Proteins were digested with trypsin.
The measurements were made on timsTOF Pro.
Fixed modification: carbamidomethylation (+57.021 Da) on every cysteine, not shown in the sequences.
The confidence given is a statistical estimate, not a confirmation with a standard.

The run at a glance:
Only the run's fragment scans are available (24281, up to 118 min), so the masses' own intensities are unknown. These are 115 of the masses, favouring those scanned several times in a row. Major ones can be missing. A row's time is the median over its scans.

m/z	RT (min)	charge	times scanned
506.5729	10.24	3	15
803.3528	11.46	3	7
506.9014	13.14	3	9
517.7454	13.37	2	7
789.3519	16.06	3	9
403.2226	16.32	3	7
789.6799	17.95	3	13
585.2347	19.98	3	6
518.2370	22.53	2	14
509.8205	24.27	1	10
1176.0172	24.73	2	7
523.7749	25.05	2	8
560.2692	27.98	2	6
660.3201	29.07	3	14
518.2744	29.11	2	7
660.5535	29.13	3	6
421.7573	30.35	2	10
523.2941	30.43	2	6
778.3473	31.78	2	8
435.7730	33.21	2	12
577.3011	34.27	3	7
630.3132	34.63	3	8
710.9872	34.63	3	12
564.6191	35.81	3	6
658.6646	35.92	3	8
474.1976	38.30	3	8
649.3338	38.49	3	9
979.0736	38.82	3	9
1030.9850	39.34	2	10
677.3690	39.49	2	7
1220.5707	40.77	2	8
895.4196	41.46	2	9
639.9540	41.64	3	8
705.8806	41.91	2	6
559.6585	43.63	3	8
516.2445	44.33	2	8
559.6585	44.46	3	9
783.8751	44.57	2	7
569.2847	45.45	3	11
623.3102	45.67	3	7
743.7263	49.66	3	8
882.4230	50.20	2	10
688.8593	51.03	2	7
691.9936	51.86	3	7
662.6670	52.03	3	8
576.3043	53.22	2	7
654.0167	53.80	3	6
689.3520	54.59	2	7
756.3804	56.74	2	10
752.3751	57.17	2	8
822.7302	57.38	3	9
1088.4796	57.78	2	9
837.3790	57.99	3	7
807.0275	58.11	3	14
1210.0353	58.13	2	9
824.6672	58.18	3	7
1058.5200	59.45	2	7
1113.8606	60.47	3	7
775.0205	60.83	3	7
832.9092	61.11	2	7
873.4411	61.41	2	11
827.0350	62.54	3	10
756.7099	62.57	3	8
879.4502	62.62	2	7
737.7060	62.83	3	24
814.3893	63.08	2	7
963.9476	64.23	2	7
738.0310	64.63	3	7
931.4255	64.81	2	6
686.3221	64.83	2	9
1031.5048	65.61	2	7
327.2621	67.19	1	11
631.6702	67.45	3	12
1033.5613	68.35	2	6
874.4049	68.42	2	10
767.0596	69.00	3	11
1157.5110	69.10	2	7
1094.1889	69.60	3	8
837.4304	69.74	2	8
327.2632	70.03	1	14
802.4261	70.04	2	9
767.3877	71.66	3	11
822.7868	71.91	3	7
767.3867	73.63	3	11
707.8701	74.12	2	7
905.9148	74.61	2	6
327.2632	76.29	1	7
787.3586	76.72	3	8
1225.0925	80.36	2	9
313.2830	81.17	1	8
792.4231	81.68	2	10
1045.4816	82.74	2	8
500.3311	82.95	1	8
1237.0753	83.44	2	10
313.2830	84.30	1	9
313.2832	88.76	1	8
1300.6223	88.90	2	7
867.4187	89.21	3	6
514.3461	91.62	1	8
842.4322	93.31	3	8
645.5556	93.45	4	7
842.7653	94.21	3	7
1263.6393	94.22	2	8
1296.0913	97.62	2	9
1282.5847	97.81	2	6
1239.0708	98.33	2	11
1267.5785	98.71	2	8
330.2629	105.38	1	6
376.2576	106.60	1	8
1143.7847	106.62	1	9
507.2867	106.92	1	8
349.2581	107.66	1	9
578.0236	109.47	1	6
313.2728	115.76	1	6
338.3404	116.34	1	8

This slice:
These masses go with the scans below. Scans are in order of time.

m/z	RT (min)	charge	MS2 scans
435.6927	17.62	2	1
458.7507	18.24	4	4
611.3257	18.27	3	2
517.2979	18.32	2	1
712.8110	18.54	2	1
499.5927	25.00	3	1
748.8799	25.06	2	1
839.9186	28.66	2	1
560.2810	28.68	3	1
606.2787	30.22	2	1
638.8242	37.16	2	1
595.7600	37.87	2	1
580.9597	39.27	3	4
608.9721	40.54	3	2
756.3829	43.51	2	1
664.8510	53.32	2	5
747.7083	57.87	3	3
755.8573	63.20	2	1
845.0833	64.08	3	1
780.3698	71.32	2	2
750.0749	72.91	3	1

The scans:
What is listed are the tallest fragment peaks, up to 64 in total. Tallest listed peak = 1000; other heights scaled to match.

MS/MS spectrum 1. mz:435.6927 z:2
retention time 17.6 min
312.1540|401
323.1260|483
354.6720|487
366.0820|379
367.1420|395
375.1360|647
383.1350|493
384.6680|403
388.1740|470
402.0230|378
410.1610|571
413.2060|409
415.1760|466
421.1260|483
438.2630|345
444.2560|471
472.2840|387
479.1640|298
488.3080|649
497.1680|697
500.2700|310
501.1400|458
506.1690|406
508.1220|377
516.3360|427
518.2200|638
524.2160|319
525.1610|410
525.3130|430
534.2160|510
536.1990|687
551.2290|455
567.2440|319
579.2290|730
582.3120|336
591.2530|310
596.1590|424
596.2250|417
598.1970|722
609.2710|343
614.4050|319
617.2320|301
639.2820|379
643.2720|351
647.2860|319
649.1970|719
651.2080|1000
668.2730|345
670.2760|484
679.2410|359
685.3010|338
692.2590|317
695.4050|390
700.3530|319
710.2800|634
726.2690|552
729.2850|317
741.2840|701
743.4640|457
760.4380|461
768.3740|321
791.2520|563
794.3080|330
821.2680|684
Ranked matches: not identified

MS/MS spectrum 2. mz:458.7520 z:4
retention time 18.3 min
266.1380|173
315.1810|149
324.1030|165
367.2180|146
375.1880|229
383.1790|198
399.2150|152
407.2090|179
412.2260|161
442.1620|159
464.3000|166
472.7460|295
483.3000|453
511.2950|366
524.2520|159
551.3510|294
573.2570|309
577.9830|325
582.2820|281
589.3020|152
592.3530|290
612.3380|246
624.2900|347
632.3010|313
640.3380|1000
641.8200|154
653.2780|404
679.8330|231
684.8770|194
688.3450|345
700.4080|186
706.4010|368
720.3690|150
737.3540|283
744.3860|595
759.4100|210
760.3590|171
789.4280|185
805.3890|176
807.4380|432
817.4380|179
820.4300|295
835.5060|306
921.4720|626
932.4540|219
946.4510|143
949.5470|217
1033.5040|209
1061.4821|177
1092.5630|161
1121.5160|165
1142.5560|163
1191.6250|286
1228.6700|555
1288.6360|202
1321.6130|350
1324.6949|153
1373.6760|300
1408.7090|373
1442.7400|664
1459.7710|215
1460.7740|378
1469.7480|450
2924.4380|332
Ranked matches: {"TGRPVENENQRPPLPK": 0.90}
Identified fragments:
ion	m/z
b6	640.3380
a5	483.3000
b5	511.2950
b11-18^2+	632.3010
y7	835.5060
y5	551.3510
b7-17	737.3540
a6	612.3380
y8	949.5470
y13^2+	759.4100
b4	412.2260
b3	315.1810

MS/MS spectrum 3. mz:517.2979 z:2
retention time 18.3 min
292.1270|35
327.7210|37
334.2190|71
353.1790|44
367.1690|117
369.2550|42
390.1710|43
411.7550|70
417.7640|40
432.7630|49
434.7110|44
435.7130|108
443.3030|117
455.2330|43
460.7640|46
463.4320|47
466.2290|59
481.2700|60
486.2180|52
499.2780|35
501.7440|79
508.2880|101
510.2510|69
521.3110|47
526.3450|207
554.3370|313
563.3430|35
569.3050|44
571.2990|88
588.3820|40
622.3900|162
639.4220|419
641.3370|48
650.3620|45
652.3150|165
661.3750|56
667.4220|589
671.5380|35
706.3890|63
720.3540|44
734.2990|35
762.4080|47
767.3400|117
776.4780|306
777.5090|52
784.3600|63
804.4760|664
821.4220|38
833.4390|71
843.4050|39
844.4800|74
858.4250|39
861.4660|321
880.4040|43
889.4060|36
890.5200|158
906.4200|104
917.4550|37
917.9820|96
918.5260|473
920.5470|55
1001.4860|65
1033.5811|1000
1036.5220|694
Ranked matches: unidentified

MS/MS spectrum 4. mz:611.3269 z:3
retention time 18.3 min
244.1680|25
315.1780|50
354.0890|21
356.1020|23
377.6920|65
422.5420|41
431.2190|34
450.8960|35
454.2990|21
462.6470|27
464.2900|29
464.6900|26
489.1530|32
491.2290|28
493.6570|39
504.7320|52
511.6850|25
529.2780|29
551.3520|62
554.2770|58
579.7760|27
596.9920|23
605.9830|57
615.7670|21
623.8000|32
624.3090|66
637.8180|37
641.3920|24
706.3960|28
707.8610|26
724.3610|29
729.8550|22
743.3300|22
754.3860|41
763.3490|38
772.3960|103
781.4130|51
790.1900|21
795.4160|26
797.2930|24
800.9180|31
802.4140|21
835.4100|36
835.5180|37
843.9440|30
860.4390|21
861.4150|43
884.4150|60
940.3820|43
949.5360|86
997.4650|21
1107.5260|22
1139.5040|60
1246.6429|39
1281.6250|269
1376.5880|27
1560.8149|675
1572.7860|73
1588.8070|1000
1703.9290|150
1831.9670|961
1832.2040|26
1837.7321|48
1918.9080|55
The same neutral mass as scan 2, at another charge and at about the same time. Shared peaks include scan 2's b3, y5 and y7.
Ranked matches: {"TGRPVENENQRPPLPK": 0.90}
Identified fragments:
ion	m/z
b14	1588.8070
p	1831.9670
a14	1560.8149
b11	1281.6250
b7^2+	377.6920
y5	551.3520
b3	315.1780
b7	754.3860
y7	835.5180
y2	244.1680
b13-17^2+	729.8550
b10-18	1107.5260
y4	454.2990
b9	997.4650

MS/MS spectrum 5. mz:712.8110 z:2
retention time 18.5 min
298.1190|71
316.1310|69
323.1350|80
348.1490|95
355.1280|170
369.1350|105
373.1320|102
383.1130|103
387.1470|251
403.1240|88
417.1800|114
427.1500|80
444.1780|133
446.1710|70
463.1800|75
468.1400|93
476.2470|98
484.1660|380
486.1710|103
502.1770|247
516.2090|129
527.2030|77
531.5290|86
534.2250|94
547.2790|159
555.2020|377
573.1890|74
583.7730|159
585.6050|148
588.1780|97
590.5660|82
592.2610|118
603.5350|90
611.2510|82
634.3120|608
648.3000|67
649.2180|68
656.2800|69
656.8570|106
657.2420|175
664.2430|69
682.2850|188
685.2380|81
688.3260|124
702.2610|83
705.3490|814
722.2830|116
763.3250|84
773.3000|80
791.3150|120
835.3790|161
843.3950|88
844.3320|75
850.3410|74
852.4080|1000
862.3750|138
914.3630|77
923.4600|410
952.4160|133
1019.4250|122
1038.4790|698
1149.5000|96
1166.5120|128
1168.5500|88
Ranked matches: {"EEQDAFASASQNK": 0.99}
Identified fragments:
ion	m/z
y8	852.4080
y7	705.3490
y10	1038.4790
y6	634.3120
y9	923.4600
b4-18	484.1660
b5-18	555.2020
b3	387.1470
b4	502.1770
y8-17	835.3790
y11^2+	583.7730
y5	547.2790
y7-17	688.3260
b7	791.3150
b3-18	369.1350
int EQD	373.1320
y4	476.2470
y11-17	1149.5000
a7	763.3250
b6-18	702.2610
b7-18	773.3000
y12^2+	648.3000

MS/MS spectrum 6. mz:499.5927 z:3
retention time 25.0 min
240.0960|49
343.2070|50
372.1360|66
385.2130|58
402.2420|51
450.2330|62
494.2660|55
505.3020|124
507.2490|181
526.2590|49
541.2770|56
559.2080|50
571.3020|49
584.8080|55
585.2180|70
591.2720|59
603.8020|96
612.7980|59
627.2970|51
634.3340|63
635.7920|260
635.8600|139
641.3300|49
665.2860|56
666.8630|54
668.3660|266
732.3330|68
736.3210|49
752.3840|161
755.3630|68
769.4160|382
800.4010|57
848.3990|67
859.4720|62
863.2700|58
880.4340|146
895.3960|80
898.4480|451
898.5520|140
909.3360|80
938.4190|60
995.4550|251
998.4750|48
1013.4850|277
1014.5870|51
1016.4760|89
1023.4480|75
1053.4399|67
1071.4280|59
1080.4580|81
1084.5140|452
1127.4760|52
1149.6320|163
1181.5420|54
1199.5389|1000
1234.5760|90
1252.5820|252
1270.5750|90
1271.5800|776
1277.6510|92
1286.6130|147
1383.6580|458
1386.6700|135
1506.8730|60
Ranked matches: {"LIADADETYRTTK": 0.99}
Identified fragments:
ion	m/z
y10	1199.5389
y12	1383.6580
y9	1084.5140
y7	898.4480
y6	769.4160
y8	1013.4850
y5	668.3660
y11^2+	635.7920
y11-18	1252.5820
y8-18	995.4550
y8^2+	507.2490
y6-17	752.3840
y7-18	880.4340
y4	505.3020
y11	1270.5750
y10-18^2+	591.2720
y6^2+	385.2130
y10-18	1181.5420

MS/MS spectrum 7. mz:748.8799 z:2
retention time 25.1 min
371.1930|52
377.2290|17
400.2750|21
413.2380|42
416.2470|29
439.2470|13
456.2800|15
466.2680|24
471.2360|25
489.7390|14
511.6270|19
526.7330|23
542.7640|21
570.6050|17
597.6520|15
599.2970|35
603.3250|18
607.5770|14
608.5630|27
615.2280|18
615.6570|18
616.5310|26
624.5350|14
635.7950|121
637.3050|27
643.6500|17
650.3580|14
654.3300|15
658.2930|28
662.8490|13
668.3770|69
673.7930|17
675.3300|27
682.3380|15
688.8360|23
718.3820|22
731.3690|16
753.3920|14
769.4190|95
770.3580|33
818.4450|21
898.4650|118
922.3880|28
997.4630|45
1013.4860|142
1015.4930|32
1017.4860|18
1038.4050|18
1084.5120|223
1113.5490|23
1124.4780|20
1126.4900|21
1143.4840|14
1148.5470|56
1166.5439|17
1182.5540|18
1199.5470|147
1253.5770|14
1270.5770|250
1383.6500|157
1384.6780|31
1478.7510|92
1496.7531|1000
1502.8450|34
The same neutral mass as scan 6, in a different charge state and at about the same time. Recurring here: scan 6's y6, y7, y8, y9, y10, y11, y11^2+ and y12.
Ranked matches: {"LIADADETYRTTK": 0.99}
Identified fragments:
ion	m/z
p	1496.7531
y11	1270.5770
y9	1084.5120
y12	1383.6500
y10	1199.5470
y8	1013.4860
y11^2+	635.7950
y7	898.4650
y6	769.4190
y5	668.3770
b10	1148.5470
int IADA	371.1930
b4	413.2380
b6	599.2970
b5-18	466.2680
y9^2+	542.7640
y11-17	1253.5770
y5-18	650.3580

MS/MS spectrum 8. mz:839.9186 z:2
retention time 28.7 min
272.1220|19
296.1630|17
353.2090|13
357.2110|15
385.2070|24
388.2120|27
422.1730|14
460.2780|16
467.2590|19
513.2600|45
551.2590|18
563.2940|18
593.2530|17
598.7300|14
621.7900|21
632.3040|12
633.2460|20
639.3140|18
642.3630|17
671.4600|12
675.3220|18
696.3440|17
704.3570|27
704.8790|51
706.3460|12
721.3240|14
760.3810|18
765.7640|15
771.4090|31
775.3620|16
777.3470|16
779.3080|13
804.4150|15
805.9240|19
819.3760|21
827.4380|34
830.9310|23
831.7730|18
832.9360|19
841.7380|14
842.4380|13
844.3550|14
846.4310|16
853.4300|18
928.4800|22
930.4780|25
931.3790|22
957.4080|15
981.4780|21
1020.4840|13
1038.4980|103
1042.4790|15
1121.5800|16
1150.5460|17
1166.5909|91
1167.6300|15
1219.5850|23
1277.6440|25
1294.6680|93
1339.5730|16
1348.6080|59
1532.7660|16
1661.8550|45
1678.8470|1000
Ranked matches: {"AAELQKGETYQEALK": 0.90}
Identified fragments:
ion	m/z
y9	1038.4980
y11	1294.6680
y10	1166.5909
b5	513.2600
b8	827.4380
y11-17	1277.6440
b4	385.2070
p-18^2+	830.9310
b11	1219.5850
b9	928.4800
y8	981.4780
b3	272.1220
y13-17^2+	760.3810
y11-17^2+	639.3140
b14	1532.7660
y4	460.2780
y14^2+	804.4150
a4	357.2110
y9-18	1020.4840

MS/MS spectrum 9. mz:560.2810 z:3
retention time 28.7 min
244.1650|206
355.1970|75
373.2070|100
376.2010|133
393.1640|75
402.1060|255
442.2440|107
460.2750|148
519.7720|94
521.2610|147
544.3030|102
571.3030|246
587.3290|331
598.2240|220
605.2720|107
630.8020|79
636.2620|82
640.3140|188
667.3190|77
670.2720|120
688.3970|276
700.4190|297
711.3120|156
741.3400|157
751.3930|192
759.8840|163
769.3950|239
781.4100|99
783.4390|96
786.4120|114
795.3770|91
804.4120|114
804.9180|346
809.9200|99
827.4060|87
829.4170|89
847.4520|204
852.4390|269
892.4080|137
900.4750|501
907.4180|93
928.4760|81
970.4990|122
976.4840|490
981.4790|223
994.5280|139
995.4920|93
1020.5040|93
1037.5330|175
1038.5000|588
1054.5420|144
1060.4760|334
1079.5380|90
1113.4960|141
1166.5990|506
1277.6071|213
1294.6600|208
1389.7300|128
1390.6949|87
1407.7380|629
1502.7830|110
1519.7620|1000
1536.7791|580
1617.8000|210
Same neutral mass as scan 8, at another charge and at about the same time. Shared peaks include scan 8's b9, y4, y8, y9, y10, y11 and y14^2+.
Ranked matches: {"AAELQKGETYQEALK": 0.90}
Identified fragments:
ion	m/z
y13-17	1519.7620
y12	1407.7380
y9	1038.5000
y13	1536.7791
y10	1166.5990
a9	900.4750
y7	852.4390
y5-17	571.3030
y8	981.4790
y11	1294.6600
y6	751.3930
y13-18^2+	759.8840
y4	460.2750
y6^2+	376.2010
y12-18	1389.7300
y14^2+	804.4120
y9-18	1020.5040
b9	928.4760

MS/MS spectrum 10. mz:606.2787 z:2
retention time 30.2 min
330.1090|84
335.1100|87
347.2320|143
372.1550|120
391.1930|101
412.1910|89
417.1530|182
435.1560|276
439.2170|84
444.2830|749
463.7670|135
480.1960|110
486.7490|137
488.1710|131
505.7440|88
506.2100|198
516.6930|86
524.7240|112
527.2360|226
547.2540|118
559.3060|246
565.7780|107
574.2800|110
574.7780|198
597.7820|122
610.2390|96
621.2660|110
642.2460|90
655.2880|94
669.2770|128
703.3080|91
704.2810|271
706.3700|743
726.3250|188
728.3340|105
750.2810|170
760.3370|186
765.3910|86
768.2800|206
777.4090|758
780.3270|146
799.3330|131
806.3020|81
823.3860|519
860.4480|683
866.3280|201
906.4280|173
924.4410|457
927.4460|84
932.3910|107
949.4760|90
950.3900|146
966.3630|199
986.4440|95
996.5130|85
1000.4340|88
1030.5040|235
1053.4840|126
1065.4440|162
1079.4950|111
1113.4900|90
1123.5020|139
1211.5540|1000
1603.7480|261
Ranked matches: {"TGEM(ox)AFDPTVK": 0.99}
Identified fragments:
ion	m/z
p	1211.5540
y7	777.4090
y4	444.2830
y6	706.3700
y8-64	860.4480
y8	924.4410
b4	435.1560
b7-64	704.2810
y5	559.3060
y9^2+	527.2360
b7	768.2800
y8-18	906.4280
b7-18	750.2810
b10	1065.4440
y3	347.2320
b5-18	488.1710
y9	1053.4840
p-64^2+	574.2800

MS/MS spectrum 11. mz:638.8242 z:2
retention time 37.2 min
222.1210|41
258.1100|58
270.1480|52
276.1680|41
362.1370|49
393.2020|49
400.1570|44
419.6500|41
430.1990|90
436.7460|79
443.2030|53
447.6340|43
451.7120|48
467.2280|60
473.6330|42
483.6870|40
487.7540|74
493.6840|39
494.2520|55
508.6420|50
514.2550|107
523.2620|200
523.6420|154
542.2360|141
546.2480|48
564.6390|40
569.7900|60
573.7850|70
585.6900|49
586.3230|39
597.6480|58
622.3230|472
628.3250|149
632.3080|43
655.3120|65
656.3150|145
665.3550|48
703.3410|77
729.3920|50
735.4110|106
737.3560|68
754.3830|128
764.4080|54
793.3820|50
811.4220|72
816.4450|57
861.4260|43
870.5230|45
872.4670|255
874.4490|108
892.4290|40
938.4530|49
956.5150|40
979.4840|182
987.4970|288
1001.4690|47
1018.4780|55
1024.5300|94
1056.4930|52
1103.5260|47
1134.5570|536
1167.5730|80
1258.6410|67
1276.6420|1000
Ranked matches: {"AAFDHIVGYQR": 0.75}
Identified fragments:
ion	m/z
p	1276.6420
y9	1134.5570
y5	622.3230
y8	987.4970
y7	872.4670
y4	523.2620
b5	542.2360
b7	754.3830
y6	735.4110
y7^2+	436.7460
b8	811.4220
b6	655.3120
y8^2+	494.2520
int FDH	400.1570

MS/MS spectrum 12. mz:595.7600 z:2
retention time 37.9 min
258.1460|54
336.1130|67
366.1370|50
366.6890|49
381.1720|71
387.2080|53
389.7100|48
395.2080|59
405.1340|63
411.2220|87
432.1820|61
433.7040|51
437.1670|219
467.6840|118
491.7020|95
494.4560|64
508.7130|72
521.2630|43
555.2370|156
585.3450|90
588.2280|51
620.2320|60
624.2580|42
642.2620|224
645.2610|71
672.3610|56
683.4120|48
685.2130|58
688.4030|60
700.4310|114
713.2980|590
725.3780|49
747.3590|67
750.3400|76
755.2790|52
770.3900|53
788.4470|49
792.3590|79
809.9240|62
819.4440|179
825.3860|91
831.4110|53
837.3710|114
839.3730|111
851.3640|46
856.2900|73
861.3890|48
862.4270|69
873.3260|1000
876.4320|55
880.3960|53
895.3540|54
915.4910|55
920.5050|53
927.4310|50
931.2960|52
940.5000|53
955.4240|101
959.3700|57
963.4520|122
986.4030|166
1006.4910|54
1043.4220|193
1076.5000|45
Ranked matches: {"FGICASCYGR": 0.99}
Identified fragments:
ion	m/z
y7	873.3260
y6	713.2980
y5	642.2620
y7^2+	437.1670
y9	1043.4220
y8	986.4030
y4	555.2370
y7-17	856.2900
y3	395.2080
b8	959.3700
y5-18	624.2580

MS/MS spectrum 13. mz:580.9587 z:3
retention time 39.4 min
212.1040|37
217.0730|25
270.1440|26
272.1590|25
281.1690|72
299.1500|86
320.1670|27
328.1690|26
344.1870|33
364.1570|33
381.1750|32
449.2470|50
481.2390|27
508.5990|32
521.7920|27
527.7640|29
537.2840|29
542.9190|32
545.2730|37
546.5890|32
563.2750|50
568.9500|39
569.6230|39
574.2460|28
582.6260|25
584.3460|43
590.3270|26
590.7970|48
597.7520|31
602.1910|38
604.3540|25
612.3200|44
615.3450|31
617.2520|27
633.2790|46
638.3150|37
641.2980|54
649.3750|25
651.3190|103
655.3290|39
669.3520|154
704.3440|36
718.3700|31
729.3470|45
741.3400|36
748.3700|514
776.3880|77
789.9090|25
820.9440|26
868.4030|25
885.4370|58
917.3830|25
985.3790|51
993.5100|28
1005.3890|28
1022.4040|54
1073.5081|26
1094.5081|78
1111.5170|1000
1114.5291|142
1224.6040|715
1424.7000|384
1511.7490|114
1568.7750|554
Ranked matches: {"ATGSSILPEHPGFQSGR": 0.99}
Identified fragments:
ion	m/z
y10	1111.5170
y11	1224.6040
y15	1568.7750
y7	748.3700
y13	1424.7000
y12^2+	669.3520
y14	1511.7490
y6	651.3190
y10-17	1094.5081
y15-17^2+	776.3880
y8	885.4370
b3-18	212.1040
y13-17^2+	704.3440
int PEH	364.1570
b10	993.5100
y8-17	868.4030

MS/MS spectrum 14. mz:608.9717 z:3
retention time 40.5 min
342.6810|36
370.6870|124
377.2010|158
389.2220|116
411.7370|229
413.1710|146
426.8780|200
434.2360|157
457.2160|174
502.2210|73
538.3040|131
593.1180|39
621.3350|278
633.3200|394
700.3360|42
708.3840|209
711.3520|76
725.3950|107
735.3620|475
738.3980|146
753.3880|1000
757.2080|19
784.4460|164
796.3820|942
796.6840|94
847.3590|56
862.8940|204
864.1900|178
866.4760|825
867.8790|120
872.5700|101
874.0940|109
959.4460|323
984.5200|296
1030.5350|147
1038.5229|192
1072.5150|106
Ranked matches: {"LLHSSTNIYYINSGDK": 0.90}
Identified fragments:
ion	m/z
b7	753.3880
y7	796.3820
b8	866.4760
y6	633.3200
y8	959.4460
b6-18	621.3350
b7^2+	377.2010
b5	538.3040
a7	725.3950
y9	1072.5150
y5-18	502.2210

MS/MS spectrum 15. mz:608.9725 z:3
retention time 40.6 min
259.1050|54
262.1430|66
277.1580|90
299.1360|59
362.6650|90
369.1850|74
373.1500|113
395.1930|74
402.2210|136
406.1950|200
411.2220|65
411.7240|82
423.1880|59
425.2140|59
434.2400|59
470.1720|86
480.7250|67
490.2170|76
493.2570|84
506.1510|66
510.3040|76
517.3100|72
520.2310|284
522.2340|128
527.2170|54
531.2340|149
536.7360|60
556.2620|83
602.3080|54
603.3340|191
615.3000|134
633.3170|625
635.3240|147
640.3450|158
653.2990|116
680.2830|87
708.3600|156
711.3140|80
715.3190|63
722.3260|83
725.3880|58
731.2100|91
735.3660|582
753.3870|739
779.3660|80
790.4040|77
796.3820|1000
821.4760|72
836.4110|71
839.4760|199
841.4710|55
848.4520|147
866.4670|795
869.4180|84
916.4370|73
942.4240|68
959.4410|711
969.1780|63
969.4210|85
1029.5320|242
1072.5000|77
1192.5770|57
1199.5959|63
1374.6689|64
The same precursor as scan 14 and at about the same time. The peaks in common include that scan's b7, b8, y6, y7 and y8.
Ranked matches: {"LLHSSTNIYYINSGDK": 0.99}
Identified fragments:
ion	m/z
y7	796.3820
b8	866.4670
b7	753.3870
y8	959.4410
y6	633.3170
b7-18	735.3660
y5	520.2310
b9	1029.5320
y4	406.1950
b8-18	848.4520
y6-18	615.3000
y7-17	779.3660
y8-17	942.4240
y2	262.1430
y12	1374.6689
int LHSS	425.2140
a7	725.3880
b10	1192.5770
int NSG	259.1050

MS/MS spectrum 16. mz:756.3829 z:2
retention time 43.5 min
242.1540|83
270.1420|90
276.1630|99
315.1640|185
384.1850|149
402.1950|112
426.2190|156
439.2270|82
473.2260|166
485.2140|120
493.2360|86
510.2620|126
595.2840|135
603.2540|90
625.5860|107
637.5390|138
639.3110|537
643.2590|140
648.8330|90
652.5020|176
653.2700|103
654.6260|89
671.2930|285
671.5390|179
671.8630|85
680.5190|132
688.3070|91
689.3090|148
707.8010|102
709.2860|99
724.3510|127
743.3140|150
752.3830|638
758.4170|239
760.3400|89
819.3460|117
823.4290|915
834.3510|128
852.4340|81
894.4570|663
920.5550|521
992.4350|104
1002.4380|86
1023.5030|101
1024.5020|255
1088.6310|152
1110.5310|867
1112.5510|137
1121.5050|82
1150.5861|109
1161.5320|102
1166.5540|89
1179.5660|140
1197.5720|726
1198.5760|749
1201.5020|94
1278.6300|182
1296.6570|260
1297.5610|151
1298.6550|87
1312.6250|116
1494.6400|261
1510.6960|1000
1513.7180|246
Ranked matches: {"NTVSSEAALEAYTR": 0.90}
Identified fragments:
ion	m/z
y7	823.4290
y10	1110.5310
y11 isotope	1198.5760
y11	1197.5720
y8	894.4570
y6	752.3830
y5	639.3110
b7-18	671.2930
y12	1296.6570
b3	315.1640
y12-18	1278.6300
b8-17	743.3140
b4-18	384.1850
b7	689.3090
y11-18	1179.5660
y4	510.2620
b4	402.1950
y9	1023.5030
y2	276.1630
y12^2+	648.8330
b8	760.3400
y4-17	493.2360
y3	439.2270

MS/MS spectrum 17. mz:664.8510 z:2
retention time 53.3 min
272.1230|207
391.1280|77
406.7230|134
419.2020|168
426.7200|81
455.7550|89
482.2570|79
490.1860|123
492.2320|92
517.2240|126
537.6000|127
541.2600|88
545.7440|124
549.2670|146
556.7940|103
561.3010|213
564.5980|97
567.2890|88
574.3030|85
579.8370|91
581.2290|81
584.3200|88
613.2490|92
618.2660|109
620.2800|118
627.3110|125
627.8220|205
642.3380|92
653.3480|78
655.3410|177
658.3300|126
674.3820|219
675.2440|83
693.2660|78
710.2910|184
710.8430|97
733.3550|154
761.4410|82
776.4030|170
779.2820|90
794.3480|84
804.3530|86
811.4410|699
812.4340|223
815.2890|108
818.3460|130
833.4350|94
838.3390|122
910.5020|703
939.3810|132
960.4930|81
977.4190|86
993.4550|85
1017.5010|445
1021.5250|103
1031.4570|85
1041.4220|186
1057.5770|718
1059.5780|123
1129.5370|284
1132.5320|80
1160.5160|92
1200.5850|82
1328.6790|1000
Ranked matches: unassigned

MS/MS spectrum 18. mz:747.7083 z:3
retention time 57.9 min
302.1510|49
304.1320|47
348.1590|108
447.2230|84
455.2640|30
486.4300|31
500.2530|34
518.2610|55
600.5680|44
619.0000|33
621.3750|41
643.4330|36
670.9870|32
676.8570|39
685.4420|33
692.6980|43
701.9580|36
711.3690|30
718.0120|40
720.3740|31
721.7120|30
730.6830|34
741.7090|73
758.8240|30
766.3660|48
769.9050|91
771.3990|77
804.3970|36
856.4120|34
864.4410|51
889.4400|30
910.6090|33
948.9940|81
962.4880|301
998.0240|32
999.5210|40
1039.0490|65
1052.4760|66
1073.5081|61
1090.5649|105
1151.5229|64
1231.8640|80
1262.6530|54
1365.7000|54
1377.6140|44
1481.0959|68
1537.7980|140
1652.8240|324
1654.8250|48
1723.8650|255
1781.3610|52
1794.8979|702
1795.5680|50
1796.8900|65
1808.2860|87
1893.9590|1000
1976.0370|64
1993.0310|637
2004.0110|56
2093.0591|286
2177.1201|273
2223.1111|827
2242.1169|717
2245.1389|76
Ranked matches: {"M(ox)TVVAADGQYVKPVTVDEFR": 0.99}
Identified fragments:
ion	m/z
y17	1893.9590
y16	1794.8979
y18	1993.0310
y14	1652.8240
y8	962.4880
y15	1723.8650
y13	1537.7980
b3	348.1590
y9	1090.5649
b4	447.2230
p-18^3+	741.7090
b10	1052.4760
y19-17^2+	1039.0490
b11	1151.5229
y18-17	1976.0370
b5	518.2610
y6	766.3660
y11^2+	676.8570
b5-18	500.2530
y16-17^2+	889.4400

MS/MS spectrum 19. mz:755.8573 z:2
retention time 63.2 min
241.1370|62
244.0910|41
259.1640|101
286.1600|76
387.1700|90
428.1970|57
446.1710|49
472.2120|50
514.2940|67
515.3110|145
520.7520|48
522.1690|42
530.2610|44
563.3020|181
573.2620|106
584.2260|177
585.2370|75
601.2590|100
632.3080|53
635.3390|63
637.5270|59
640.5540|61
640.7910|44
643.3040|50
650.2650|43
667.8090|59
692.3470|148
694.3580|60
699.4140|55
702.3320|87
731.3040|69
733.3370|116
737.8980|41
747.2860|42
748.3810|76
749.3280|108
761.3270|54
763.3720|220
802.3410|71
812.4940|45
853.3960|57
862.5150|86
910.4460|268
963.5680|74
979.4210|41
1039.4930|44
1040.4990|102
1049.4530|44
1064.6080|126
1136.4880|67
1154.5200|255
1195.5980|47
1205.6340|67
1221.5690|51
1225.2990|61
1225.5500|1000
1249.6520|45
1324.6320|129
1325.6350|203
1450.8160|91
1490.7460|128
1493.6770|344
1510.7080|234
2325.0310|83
Ranked matches: {"WVADEFAESTLDK": 0.99}
Identified fragments:
ion	m/z
y11	1225.5500
y8	910.4460
y10	1154.5200
p	1510.7080
y7	763.3720
y12 isotope	1325.6350
y5	563.3020
y6	692.3470
y12	1324.6320
a5	573.2620
b5	601.2590
b2	286.1600
b10	1136.4880
b4	472.2120
y9	1039.4930

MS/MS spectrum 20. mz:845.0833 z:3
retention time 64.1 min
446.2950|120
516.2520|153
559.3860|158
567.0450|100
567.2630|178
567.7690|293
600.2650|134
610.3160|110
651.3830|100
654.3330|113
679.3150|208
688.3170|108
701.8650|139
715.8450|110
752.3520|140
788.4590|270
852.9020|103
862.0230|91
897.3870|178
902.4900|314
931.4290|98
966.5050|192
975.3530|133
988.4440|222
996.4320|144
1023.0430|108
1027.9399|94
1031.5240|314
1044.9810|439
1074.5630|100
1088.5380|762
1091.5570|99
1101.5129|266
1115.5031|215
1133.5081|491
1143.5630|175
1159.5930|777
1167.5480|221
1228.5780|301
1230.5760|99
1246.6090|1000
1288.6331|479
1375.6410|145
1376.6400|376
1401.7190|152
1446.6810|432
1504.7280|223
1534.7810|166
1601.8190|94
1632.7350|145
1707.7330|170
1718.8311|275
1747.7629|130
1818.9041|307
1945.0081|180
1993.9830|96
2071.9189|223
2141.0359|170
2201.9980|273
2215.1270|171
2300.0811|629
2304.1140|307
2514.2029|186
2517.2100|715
Ranked matches: unknown

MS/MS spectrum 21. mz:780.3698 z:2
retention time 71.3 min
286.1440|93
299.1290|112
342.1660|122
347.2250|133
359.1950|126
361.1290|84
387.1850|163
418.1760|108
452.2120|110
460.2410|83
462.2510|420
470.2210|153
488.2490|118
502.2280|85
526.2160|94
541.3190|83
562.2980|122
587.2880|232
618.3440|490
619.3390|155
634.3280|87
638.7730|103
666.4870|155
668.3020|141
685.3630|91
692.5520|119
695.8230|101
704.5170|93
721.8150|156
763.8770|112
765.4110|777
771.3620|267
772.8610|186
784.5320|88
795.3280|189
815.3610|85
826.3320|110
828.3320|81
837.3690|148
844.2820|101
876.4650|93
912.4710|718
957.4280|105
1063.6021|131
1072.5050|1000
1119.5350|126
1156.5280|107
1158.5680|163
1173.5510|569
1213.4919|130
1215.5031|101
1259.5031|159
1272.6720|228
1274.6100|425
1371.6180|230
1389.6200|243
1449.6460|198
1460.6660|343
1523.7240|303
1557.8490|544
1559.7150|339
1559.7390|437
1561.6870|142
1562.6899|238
Ranked matches: {"VADTTCFFGVDLSK": 0.99}
Identified fragments:
ion	m/z
y9	1072.5050
y7	765.4110
y8	912.4710
y10	1173.5510
y6	618.3440
p	1559.7390
y11	1274.6100
y4	462.2510
y13	1460.6660
p-18^2+	771.3620
y12	1389.6200
y10^2+	587.2880
y12-18	1371.6180
b7	795.3280
b4	387.1850
b5-18	470.2210
y3	347.2250
b11	1213.4919
y10-17	1156.5280
b3	286.1440

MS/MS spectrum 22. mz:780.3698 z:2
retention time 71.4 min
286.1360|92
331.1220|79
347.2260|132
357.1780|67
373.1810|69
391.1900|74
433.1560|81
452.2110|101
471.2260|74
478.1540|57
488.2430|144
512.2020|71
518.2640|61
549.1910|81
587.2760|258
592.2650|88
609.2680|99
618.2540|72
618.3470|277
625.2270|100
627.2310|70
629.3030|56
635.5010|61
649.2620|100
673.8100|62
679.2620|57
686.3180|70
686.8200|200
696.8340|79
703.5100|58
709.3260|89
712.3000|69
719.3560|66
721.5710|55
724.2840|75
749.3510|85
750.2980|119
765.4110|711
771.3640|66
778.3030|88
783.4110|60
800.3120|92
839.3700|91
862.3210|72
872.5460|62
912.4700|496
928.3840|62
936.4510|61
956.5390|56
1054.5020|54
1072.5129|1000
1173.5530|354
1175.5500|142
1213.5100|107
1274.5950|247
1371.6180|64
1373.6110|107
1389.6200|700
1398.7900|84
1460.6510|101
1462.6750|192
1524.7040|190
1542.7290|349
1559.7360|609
Same precursor as scan 21 and at about the same time. Recurring here: scan 21's y7, y8, y9, y10, y10^2+, y11, y12 and y13.
Ranked matches: {"VADTTCFFGVDLSK": 0.99}
Identified fragments:
ion	m/z
y9	1072.5129
y7	765.4110
y12	1389.6200
p	1559.7360
y8	912.4700
y10	1173.5530
y6	618.3470
y10^2+	587.2760
y11	1274.5950
y12-17^2+	686.8200
b5	488.2430
y3	347.2260
b11	1213.5100
y13	1460.6510
b3	286.1360
y12-18^2+	686.3180
p-18^2+	771.3640
y12-18	1371.6180
int DTTC	478.1540
y11-17^2+	629.3030
y9-18	1054.5020

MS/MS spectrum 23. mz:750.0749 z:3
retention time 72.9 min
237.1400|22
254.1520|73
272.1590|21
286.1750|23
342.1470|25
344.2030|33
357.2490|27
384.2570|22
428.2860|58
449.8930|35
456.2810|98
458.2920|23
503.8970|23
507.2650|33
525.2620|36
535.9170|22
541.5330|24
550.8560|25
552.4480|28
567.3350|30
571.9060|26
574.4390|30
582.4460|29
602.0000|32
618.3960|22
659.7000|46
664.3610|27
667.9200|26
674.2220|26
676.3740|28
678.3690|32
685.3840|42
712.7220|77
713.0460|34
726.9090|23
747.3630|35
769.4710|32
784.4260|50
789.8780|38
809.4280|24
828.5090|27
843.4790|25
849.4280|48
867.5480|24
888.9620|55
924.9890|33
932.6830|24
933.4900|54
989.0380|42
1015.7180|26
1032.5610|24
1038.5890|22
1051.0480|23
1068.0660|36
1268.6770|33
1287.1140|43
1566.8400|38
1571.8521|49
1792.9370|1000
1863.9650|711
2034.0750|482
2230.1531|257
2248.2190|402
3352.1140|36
Ranked matches: {"LTGLAPENIAVHNQLIGGAFGR": 0.99}
Identified fragments:
ion	m/z
y17	1792.9370
y18	1863.9650
y20	2034.0750
p	2248.2190
b5	456.2810
b3-18	254.1520
a5	428.2860
b15	1571.8521
y19^2+	989.0380
y15	1566.8400
y21^2+	1068.0660
int PENIA	525.2620
y12	1268.6770
y5	507.2650
b7-18	664.3610
y10	1032.5610
y14^2+	726.9090
b3	272.1590

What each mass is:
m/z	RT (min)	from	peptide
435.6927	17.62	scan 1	no label
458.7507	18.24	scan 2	TGRPVENENQRPPLPK
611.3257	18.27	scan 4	TGRPVENENQRPPLPK
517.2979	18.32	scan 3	no label
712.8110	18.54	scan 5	EEQDAFASASQNK
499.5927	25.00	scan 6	LIADADETYRTTK
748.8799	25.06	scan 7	LIADADETYRTTK
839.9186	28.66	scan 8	AAELQKGETYQEALK
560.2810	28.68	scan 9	AAELQKGETYQEALK
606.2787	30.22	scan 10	TGEM(ox)AFDPTVK
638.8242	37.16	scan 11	AAFDHIVGYQR (uncertain)
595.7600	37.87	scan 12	FGICASCYGR
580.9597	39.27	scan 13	ATGSSILPEHPGFQSGR
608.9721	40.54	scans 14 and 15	LLHSSTNIYYINSGDK
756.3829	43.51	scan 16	NTVSSEAALEAYTR
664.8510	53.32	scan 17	no label
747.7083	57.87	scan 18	M(ox)TVVAADGQYVKPVTVDEFR
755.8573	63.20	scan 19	WVADEFAESTLDK
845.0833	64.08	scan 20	no label
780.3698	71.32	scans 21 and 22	VADTTCFFGVDLSK
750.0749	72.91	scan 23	LTGLAPENIAVHNQLIGGAFGR